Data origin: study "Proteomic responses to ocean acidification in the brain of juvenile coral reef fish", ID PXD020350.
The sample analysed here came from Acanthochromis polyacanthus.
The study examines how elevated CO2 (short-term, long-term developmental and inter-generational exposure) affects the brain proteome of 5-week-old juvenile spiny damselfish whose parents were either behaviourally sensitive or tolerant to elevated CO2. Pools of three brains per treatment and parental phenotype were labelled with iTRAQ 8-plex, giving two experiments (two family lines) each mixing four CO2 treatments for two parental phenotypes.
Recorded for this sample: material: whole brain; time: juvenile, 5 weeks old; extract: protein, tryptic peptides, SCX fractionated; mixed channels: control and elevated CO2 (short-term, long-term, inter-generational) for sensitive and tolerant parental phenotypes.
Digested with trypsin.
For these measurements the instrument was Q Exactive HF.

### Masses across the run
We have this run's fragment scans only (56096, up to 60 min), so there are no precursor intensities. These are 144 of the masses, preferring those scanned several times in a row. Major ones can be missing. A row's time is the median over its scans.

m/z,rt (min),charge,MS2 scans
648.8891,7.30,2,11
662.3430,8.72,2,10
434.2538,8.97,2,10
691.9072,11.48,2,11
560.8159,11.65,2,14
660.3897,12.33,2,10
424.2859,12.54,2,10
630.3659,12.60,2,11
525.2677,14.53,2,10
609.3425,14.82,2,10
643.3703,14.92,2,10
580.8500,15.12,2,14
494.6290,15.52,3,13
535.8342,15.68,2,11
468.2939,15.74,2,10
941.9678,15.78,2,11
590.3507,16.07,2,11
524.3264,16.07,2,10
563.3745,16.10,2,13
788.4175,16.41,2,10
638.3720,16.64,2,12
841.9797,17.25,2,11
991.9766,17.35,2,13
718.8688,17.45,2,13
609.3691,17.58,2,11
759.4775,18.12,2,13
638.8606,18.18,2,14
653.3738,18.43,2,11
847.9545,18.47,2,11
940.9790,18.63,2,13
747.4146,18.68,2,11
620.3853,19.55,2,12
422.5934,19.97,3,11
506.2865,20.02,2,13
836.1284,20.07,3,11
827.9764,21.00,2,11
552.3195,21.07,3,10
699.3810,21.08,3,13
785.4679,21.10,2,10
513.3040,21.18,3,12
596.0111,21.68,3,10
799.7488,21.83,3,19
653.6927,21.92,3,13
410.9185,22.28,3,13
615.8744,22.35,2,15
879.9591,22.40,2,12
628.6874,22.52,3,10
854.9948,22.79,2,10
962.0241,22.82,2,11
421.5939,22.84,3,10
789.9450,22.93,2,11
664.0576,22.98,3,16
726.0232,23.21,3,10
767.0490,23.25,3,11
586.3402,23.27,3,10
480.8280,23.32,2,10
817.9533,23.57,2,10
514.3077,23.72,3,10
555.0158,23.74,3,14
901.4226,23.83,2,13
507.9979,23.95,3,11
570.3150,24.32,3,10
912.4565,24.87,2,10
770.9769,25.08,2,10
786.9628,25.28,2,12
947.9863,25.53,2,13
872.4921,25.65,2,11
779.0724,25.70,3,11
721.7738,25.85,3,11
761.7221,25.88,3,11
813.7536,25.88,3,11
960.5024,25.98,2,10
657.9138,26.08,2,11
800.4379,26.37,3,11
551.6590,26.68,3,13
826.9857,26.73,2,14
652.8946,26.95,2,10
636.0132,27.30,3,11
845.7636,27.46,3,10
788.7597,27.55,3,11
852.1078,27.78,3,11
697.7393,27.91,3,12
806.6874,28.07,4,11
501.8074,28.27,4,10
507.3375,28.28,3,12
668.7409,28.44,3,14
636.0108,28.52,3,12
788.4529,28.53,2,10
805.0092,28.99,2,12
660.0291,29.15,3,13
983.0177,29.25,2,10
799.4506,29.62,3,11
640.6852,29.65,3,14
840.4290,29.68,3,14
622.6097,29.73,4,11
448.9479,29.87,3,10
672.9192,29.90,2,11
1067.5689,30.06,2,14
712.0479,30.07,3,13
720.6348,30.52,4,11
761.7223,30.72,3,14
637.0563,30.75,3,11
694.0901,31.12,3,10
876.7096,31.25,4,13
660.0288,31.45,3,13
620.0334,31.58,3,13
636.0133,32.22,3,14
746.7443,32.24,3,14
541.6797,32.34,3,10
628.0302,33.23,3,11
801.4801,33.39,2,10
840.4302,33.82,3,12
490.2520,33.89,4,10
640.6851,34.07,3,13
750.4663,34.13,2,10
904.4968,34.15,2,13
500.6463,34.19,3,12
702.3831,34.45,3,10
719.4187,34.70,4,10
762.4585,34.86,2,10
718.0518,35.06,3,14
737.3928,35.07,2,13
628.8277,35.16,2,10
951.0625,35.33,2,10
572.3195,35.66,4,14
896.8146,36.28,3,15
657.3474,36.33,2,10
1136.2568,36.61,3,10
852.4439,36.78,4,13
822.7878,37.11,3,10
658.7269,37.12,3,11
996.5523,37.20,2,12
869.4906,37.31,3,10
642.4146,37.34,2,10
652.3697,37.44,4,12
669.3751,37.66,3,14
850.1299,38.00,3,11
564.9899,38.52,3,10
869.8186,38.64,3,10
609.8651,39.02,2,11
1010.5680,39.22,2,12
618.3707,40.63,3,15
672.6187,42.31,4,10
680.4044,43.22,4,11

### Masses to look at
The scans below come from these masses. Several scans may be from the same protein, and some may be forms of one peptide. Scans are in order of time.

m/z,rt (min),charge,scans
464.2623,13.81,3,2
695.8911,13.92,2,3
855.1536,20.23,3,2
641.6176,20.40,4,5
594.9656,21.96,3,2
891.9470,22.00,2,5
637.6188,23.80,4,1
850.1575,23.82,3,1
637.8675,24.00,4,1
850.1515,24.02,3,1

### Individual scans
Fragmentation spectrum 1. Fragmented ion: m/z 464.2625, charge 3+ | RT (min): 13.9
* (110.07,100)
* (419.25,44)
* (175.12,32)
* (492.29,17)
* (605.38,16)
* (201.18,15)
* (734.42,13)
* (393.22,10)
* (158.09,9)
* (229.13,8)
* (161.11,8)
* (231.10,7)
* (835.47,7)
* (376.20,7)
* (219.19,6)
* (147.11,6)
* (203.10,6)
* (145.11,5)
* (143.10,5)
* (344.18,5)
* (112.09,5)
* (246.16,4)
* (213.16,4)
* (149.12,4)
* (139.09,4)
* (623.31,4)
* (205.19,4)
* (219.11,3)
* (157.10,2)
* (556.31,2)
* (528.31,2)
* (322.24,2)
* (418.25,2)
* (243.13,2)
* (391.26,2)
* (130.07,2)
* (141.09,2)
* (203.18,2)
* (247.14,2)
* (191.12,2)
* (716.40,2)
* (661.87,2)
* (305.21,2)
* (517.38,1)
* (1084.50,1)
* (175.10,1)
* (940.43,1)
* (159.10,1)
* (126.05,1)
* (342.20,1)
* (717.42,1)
Peak identities: imm. H at 110.07, imm. R-NH3 at 112.09, y1-NH3 at 158.09, y1 at 175.12, internal-FA-CO at 191.12, internal-TE-CO at 203.10, internal-IV at 213.16, internal-FA at 219.11, y2-NH3 at 229.13, internal-TE at 231.10, internal-EI at 243.13, y2 at 246.16, internal-VF at 247.14, internal-EIV at 342.20, internal-TEI at 344.18, y3-NH3 at 376.20, a1 at 391.26, y3 at 393.22, b1 at 419.25, y4 at 492.29, b2 at 556.31, y5 at 605.38, y6-H2O at 716.40, y6 at 734.42, y7 at 835.47
Peptide call: (+304.21)-NHTEIVFAR
P(correct): 99%
Source protein: Sodium/potassium-transporting ATPase subunit alpha (A0A3Q1G984)

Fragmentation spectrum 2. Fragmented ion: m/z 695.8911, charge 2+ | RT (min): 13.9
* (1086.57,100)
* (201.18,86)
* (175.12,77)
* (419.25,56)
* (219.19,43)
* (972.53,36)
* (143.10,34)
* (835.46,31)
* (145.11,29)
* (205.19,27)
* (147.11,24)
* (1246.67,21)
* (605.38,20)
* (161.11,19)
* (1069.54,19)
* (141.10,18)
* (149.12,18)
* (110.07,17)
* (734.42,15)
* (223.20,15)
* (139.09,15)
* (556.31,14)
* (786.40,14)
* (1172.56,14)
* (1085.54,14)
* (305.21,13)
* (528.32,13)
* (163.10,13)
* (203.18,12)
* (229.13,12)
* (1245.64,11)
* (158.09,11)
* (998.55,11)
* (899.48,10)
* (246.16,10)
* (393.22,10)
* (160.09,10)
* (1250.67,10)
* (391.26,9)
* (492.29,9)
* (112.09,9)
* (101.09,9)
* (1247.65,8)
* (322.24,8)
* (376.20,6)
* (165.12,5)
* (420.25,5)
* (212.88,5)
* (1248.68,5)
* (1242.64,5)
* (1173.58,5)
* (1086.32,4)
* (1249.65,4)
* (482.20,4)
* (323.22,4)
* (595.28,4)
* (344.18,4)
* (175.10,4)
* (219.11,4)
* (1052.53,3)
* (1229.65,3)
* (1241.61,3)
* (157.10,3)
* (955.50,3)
Same neutral mass as scan 1, at another charge and at about the same time. Shared peaks include that scan's b2, y1, y2, y3, y4, y5, y6 and y7.
Peak identities: imm. H at 110.07, imm. R-NH3 at 112.09, y1-NH3 at 158.09, y1 at 175.12, y2-NH3 at 229.13, y2 at 246.16, internal-TEI at 344.18, y3-NH3 at 376.20, a1 at 391.26, y3 at 393.22, b1 at 419.25, y4 at 492.29, a2 at 528.32, b2 at 556.31, y5 at 605.38, y6 at 734.42, b4 at 786.40, y7 at 835.46, b5 at 899.48, y8-NH3 at 955.50, y8 at 972.53, b6 at 998.55
Peptide call: (+304.21)-NHTEIVFAR
P(correct): 99%
Source protein: Sodium/potassium-transporting ATPase subunit alpha (A0A3Q1G984)

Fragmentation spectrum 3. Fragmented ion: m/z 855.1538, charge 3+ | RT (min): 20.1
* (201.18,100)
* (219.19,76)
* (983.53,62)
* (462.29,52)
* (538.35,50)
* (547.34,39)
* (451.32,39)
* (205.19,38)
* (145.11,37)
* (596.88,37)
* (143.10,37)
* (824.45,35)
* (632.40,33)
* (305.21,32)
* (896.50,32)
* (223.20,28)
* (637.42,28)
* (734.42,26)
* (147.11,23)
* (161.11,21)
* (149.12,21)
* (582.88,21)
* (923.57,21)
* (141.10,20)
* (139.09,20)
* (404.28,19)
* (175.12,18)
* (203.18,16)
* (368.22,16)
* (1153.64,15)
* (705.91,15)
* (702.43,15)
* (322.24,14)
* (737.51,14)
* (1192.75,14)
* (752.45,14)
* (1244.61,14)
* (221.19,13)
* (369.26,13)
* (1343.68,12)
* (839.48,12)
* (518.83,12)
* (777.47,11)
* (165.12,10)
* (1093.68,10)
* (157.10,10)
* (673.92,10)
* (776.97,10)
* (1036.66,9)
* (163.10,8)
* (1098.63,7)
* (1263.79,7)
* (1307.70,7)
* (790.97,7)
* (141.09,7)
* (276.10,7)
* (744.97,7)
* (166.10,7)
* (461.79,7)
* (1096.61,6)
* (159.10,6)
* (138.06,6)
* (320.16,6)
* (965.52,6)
Peak identities: internal-GV at 157.10, internal-AM(+15.99)G at 276.10, intact tag at 305.21, b1^2+ at 369.26, y1 at 451.32, b3^2+ at 462.29, b4^2+ at 518.83, y2 at 538.35, b5^2+ at 547.34, b6^2+ at 596.88, b7^2+ at 632.40, y3 at 637.42, b8^2+ at 705.91, b9^2+ at 734.42, b1 at 737.51, y4 at 752.45, b10^2+ at 790.97, y5 at 839.48, y6 at 896.50, b3 at 923.57, y7-H2O at 965.52, y7 at 983.53, b4 at 1036.66, b5 at 1093.68, y8 at 1096.61, y9 at 1153.64, b6 at 1192.75, b7 at 1263.79, y11-CH4SO at 1307.70
Peptide call: (+304.21)-K(+304.21)ADIGVAM(+15.99)GISGSDVSK(+304.21)
P(correct): 99%
Source protein: Sodium/potassium-transporting ATPase subunit alpha (A0A3Q1G984)

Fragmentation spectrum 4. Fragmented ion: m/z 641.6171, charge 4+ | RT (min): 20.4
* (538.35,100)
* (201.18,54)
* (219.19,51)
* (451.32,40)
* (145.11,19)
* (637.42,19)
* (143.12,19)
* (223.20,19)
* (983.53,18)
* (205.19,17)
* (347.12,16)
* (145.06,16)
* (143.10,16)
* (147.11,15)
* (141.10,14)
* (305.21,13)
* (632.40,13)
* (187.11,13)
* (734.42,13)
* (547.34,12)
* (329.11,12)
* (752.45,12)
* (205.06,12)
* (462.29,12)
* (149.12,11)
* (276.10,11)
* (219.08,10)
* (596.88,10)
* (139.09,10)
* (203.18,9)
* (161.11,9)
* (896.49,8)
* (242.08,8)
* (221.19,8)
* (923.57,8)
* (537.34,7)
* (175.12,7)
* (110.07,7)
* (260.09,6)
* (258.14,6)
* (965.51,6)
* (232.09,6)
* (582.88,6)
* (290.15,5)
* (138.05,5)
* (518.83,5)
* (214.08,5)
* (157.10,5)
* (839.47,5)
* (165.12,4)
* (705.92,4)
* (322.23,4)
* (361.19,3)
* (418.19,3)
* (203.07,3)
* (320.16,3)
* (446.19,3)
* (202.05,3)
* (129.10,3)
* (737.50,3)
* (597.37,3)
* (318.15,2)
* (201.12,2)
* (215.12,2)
Same neutral mass as scan 3, in a different charge state and at about the same time. Recurring here: scan 3's b9^2+, y1, y2, y3, y4, y5, y6 and y7.
Peak identities: internal-SGS-H2O at 214.08, internal-SGS at 232.09, internal-GSD-H2O at 242.08, internal-GIS at 258.14, internal-GSD at 260.09, internal-AM(+15.99)G at 276.10, intact tag at 305.21, internal-VAM(+15.99) at 318.15, internal-SGSD at 347.12, y1 at 451.32, b3^2+ at 462.29, b4^2+ at 518.83, y2 at 538.35, b5^2+ at 547.34, b6^2+ at 596.88, b7^2+ at 632.40, y3 at 637.42, b8^2+ at 705.92, b9^2+ at 734.42, b1 at 737.50, y4 at 752.45, y5 at 839.47, y6 at 896.49, b3 at 923.57, y7-H2O at 965.51, y7 at 983.53
Peptide call: (+304.21)-K(+304.21)ADIGVAM(+15.99)GISGSDVSK(+304.21)
P(correct): 99%
Source protein: Sodium/potassium-transporting ATPase subunit alpha (A0A3Q1G984)

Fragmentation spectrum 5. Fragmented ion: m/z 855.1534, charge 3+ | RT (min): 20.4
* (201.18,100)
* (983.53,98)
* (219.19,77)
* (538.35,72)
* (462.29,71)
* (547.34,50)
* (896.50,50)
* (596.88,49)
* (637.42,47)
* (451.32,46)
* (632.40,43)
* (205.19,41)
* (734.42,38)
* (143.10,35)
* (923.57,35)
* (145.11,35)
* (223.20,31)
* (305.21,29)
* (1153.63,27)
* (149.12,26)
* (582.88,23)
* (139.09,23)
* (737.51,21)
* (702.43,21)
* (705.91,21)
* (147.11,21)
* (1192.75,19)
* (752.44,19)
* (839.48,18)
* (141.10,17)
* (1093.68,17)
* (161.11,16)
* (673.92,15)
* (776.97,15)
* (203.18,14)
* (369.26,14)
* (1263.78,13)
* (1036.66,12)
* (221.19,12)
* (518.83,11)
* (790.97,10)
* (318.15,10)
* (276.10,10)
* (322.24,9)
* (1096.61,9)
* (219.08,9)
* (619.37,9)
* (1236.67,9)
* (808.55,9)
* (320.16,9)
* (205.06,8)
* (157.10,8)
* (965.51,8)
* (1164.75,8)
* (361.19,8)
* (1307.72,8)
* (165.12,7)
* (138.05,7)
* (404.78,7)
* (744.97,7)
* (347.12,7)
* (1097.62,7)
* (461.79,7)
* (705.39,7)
The same neutral mass as scan 4, at another charge and at about the same time. The peaks in common include scan 4's b9^2+, y1, y2, y3, y4, y5, y6 and y7.
Peak identities: internal-GV at 157.10, internal-M(+15.99)G at 205.06, internal-AM(+15.99) at 219.08, internal-AM(+15.99)G at 276.10, intact tag at 305.21, internal-VAM(+15.99) at 318.15, internal-SGSD at 347.12, b1^2+ at 369.26, b2^2+ at 404.78, y1 at 451.32, b3^2+ at 462.29, b4^2+ at 518.83, y2 at 538.35, b5^2+ at 547.34, b6^2+ at 596.88, b7^2+ at 632.40, y3 at 637.42, b8^2+ at 705.91, b9^2+ at 734.42, b1 at 737.51, y4 at 752.44, b10^2+ at 790.97, b2 at 808.55, y5 at 839.48, y6 at 896.50, b3 at 923.57, y7-H2O at 965.51, y7 at 983.53, b4 at 1036.66, b5 at 1093.68, y8 at 1096.61, y9 at 1153.63, a6 at 1164.75, b6 at 1192.75, y10-CH4SO at 1236.67, b7 at 1263.78, y11-CH4SO at 1307.72
Peptide call: (+304.21)-K(+304.21)ADIGVAM(+15.99)GISGSDVSK(+304.21)
P(correct): 99%
Source protein: Sodium/potassium-transporting ATPase subunit alpha (A0A3Q1G984)

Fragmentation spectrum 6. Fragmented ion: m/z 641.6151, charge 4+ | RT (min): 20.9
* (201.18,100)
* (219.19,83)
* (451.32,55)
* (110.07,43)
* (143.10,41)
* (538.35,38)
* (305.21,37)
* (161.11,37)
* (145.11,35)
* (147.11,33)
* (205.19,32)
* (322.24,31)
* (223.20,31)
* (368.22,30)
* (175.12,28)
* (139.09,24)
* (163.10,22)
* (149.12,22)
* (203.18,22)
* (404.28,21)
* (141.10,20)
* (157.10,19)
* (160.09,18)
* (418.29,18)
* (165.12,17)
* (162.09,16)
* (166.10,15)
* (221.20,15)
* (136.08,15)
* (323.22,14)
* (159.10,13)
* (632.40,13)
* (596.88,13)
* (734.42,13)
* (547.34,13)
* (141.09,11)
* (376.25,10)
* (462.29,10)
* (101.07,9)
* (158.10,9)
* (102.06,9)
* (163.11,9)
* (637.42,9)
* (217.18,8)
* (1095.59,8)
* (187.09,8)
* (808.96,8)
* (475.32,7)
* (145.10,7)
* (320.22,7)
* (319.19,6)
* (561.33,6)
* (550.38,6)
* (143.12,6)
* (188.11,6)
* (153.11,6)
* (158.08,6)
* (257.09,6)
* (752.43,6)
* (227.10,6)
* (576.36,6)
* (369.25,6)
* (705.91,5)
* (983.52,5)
Same neutral mass as scan 5, at another charge and at about the same time. The peaks in common include that scan's b7^2+, b8^2+, b9^2+, y1, y2, y3, y4 and y7.
Peak identities: intact tag at 305.21, b1^2+ at 369.25, y1 at 451.32, b3^2+ at 462.29, y2 at 538.35, b5^2+ at 547.34, b6^2+ at 596.88, b7^2+ at 632.40, y3 at 637.42, b8^2+ at 705.91, b9^2+ at 734.42, y4 at 752.43, y7 at 983.52
Peptide call: (+304.21)-K(+304.21)ADIGVAM(+15.99)GISGSDVSK(+304.21)
P(correct): 99%
Source protein: Sodium/potassium-transporting ATPase subunit alpha (A0A3Q1G984)

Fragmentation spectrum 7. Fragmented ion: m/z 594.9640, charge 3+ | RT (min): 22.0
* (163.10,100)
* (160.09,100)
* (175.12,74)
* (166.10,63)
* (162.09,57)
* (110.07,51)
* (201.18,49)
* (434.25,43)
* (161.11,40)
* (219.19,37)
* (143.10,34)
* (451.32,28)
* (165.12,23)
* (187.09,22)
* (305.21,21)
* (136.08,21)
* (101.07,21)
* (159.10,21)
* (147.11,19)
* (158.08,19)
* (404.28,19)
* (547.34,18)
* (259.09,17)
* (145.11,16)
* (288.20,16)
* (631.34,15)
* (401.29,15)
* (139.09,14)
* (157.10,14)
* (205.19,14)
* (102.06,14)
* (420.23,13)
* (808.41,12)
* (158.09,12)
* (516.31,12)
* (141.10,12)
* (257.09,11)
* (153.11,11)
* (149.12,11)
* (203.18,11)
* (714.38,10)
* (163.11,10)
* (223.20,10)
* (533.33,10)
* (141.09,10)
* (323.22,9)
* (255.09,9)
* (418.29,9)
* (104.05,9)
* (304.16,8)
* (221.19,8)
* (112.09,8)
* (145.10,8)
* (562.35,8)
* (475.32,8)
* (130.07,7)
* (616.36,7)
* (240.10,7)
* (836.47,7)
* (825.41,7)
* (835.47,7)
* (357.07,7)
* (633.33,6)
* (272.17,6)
Peak identities: imm. Q at 101.07, imm. E at 102.06, imm. M at 104.05, imm. R-NH3 at 112.09, y1-NH3 at 158.09, y1 at 175.12, y2 at 288.20, intact tag at 305.21, y3 at 401.29, b1 at 434.25, y4 at 516.31, b2 at 547.34, b3-H2O at 616.36, y5 at 631.34, y6-CH4SO at 714.38
Peptide call: (+304.21)-ELSQDQM(+15.99)DDILR
P(correct): 99%
Source protein: Sodium/potassium-transporting ATPase subunit alpha (A0A3Q1G984)

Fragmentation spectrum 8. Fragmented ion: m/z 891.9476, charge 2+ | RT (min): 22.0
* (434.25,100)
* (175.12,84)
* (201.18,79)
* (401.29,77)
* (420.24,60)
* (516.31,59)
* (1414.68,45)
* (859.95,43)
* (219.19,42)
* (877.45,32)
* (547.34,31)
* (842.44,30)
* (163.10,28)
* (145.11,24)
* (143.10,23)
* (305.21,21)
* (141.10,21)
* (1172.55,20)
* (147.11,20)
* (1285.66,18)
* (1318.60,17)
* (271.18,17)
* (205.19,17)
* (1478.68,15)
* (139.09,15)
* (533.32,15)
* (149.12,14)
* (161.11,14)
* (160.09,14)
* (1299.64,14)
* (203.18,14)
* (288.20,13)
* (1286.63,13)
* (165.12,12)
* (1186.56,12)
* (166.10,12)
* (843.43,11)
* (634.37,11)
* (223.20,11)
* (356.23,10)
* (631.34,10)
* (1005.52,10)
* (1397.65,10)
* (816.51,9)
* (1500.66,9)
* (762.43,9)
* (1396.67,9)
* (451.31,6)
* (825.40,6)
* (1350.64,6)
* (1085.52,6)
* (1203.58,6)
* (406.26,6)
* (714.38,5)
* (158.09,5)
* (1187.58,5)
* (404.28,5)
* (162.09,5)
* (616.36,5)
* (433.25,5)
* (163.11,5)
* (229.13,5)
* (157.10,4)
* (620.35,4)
Same neutral mass as scan 7, at another charge and at about the same time. Shared peaks include scan 7's b1, b2, y1, y2, y3, y4 and y5.
Peak identities: y1-NH3 at 158.09, y1 at 175.12, y2-NH3 at 271.18, y2 at 288.20, y3 at 401.29, a1 at 406.26, b1 at 434.25, y4 at 516.31, b2 at 547.34, b3-H2O at 616.36, y5 at 631.34, b3 at 634.37, y6-CH4SO at 714.38, b4 at 762.43, y7-CH4SO at 842.44, precursor-CH4SO^2+ at 859.95, b5 at 877.45, b6 at 1005.52, y9-CH4SO at 1085.52, y10-CH4SO at 1172.55, b8-CH4SO at 1203.58, b9-CH4SO at 1318.60
Peptide call: (+304.21)-ELSQDQM(+15.99)DDILR
P(correct): 99%
Source protein: Sodium/potassium-transporting ATPase subunit alpha (A0A3Q1G984)

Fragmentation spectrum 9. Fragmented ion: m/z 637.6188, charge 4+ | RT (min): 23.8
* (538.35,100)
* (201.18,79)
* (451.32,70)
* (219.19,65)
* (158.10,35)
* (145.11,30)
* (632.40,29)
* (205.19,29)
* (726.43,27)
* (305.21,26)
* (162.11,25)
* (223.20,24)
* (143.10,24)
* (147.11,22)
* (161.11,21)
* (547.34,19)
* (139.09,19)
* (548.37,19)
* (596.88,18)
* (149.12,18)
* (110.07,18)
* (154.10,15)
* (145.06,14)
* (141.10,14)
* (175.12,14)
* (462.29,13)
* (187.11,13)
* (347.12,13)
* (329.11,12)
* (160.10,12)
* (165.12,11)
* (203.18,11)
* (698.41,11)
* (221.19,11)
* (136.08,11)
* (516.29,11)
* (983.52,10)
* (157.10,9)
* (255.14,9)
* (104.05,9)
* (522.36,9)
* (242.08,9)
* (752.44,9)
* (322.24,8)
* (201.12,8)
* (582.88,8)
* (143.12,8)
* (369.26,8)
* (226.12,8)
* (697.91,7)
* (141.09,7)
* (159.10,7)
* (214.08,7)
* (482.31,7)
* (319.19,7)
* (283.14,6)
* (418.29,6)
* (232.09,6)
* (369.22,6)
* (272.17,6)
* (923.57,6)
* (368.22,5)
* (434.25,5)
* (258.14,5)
Compared with scan 6, the neutral mass is about 15.99 Da lighter. Shared peaks include that scan's b3^2+, b5^2+, b6^2+, b7^2+, y1, y2, y4 and y7. Moved by the same mass, divided by the ion's charge: scan 6's b8^2+ to 697.91, b9^2+ to 726.43.
Peak identities: imm. M at 104.05, internal-SGS-H2O at 214.08, internal-SGS at 232.09, internal-GIS at 258.14, intact tag at 305.21, internal-SGSD at 347.12, b1^2+ at 369.26, y1 at 451.32, b3^2+ at 462.29, y2 at 538.35, b5^2+ at 547.34, b6^2+ at 596.88, b7^2+ at 632.40, b8^2+ at 697.91, b9^2+ at 726.43, y4 at 752.44, b3 at 923.57, y7 at 983.52
Peptide call: (+304.21)-K(+304.21)ADIGVAMGISGSDVSK(+304.21)
P(correct): 99%
Source protein: Sodium/potassium-transporting ATPase subunit alpha (A0A3Q1G984)

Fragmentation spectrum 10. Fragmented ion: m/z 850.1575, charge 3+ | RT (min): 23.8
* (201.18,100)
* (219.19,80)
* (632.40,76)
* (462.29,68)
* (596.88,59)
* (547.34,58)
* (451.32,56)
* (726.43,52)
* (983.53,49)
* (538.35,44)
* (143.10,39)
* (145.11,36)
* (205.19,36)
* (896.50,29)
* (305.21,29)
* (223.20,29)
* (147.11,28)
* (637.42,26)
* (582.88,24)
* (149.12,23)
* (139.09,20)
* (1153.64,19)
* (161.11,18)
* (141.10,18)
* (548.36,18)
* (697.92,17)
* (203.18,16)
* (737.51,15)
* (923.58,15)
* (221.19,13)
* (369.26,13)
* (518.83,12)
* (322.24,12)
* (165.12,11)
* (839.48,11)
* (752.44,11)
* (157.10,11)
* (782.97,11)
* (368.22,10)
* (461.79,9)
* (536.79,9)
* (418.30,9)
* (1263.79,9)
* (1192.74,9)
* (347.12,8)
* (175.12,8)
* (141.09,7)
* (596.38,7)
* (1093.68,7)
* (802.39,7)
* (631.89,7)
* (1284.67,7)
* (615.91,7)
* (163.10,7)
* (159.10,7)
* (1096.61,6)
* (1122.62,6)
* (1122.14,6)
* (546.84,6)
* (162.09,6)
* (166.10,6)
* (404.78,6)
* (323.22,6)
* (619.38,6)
Peak identities: internal-GV at 157.10, intact tag at 305.21, internal-SGSD at 347.12, b1^2+ at 369.26, b2^2+ at 404.78, y1 at 451.32, b3^2+ at 462.29, b4^2+ at 518.83, y2 at 538.35, b5^2+ at 547.34, b6^2+ at 596.88, b7^2+ at 632.40, y3 at 637.42, b8^2+ at 697.92, b9^2+ at 726.43, b1 at 737.51, y4 at 752.44, b10^2+ at 782.97, y5 at 839.48, y6 at 896.50, b3 at 923.58, y7 at 983.53, b5 at 1093.68, y8 at 1096.61, y9 at 1153.64, b6 at 1192.74, b7 at 1263.79, y10 at 1284.67
Peptide call: (+304.21)-K(+304.21)ADIGVAMGISGSDVSK(+304.21) as its M+1 isotope
P(correct): 99%
Source protein: Sodium/potassium-transporting ATPase subunit alpha (A0A3Q1G984)

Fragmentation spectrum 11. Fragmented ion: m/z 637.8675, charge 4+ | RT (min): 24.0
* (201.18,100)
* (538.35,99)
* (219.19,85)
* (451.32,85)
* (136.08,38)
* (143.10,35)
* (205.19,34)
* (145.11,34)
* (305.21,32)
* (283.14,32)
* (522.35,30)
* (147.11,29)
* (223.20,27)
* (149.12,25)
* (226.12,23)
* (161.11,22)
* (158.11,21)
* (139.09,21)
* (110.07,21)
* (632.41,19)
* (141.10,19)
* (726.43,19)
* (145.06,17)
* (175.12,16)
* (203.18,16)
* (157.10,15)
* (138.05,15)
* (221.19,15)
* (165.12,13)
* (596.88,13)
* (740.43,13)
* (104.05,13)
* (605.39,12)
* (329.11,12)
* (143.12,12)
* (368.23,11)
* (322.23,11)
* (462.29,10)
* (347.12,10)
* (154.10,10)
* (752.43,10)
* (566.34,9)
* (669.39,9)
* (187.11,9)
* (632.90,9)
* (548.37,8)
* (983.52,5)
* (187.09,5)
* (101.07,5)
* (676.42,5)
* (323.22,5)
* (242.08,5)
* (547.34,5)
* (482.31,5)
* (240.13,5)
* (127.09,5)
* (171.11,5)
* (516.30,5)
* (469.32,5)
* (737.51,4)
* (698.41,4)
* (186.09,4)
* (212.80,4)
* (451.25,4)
Peak identities: imm. M at 104.05, intact tag at 305.21, internal-SGSD at 347.12, y1 at 451.32, b3^2+ at 462.29, y2 at 538.35, b5^2+ at 547.34, b6^2+ at 596.88, b9^2+ at 726.43, b1 at 737.51, y7 at 983.52
Peptide call: (+304.21)-K(+304.21)ADIGVAMGISGSDVSK(+304.21) as its M+1 isotope
P(correct): 99%
Source protein: Sodium/potassium-transporting ATPase subunit alpha (A0A3Q1G984)

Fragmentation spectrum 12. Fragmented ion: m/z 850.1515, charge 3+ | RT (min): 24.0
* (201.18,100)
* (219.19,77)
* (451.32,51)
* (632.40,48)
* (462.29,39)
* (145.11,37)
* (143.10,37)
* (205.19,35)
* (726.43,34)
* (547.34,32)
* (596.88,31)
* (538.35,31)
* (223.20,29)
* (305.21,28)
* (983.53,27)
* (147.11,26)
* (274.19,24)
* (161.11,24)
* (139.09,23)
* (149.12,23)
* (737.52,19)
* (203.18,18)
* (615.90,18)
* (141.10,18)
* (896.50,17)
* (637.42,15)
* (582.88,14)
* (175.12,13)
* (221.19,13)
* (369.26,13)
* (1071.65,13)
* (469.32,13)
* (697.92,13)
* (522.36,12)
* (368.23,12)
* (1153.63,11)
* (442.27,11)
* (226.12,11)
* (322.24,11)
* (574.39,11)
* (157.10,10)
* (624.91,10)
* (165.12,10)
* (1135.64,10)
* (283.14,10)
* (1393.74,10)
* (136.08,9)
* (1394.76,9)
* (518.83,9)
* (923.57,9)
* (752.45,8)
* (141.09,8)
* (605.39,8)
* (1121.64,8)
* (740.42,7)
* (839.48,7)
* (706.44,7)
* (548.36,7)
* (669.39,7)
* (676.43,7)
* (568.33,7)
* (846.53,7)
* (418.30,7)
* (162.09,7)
Peak identities: intact tag at 305.21, b1^2+ at 369.26, y1 at 451.32, b3^2+ at 462.29, b4^2+ at 518.83, y2 at 538.35, b5^2+ at 547.34, b6^2+ at 596.88, b7^2+ at 632.40, y3 at 637.42, b8^2+ at 697.92, b9^2+ at 726.43, b1 at 737.52, y4 at 752.45, y5 at 839.48, y6 at 896.50, b3 at 923.57, y7 at 983.53, y9 at 1153.63
Peptide call: (+304.21)-K(+304.21)ADIGVAMGISGSDVSK(+304.21) as its M+1 isotope
P(correct): 99%
Source protein: Sodium/potassium-transporting ATPase subunit alpha (A0A3Q1G984)

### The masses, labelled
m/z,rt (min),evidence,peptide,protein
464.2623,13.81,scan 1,(+304.21)-NHTEIVFAR,Sodium/potassium-transporting ATPase subunit alpha (A0A3Q1G984)
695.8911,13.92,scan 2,(+304.21)-NHTEIVFAR,Sodium/potassium-transporting ATPase subunit alpha (A0A3Q1G984)
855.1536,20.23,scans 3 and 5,(+304.21)-K(+304.21)ADIGVAM(+15.99)GISGSDVSK(+304.21),Sodium/potassium-transporting ATPase subunit alpha (A0A3Q1G984)
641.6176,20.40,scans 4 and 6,(+304.21)-K(+304.21)ADIGVAM(+15.99)GISGSDVSK(+304.21),Sodium/potassium-transporting ATPase subunit alpha (A0A3Q1G984)
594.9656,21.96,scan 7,(+304.21)-ELSQDQM(+15.99)DDILR,Sodium/potassium-transporting ATPase subunit alpha (A0A3Q1G984)
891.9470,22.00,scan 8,(+304.21)-ELSQDQM(+15.99)DDILR,Sodium/potassium-transporting ATPase subunit alpha (A0A3Q1G984)
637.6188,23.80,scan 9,(+304.21)-K(+304.21)ADIGVAMGISGSDVSK(+304.21),Sodium/potassium-transporting ATPase subunit alpha (A0A3Q1G984)
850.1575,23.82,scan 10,(+304.21)-K(+304.21)ADIGVAMGISGSDVSK(+304.21) as its M+1 isotope,Sodium/potassium-transporting ATPase subunit alpha (A0A3Q1G984)
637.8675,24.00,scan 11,(+304.21)-K(+304.21)ADIGVAMGISGSDVSK(+304.21) as its M+1 isotope,Sodium/potassium-transporting ATPase subunit alpha (A0A3Q1G984)
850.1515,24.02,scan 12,(+304.21)-K(+304.21)ADIGVAMGISGSDVSK(+304.21) as its M+1 isotope,Sodium/potassium-transporting ATPase subunit alpha (A0A3Q1G984)

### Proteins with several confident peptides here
- Scans 1, 2, 3, 4, 5, 6, 7, 8, 9, 10, 11 and 12: 3 peptides of Sodium/potassium-transporting ATPase subunit alpha (A0A3Q1G984). These scans cover residues 659-679 and 714-730 of its 1010 residues.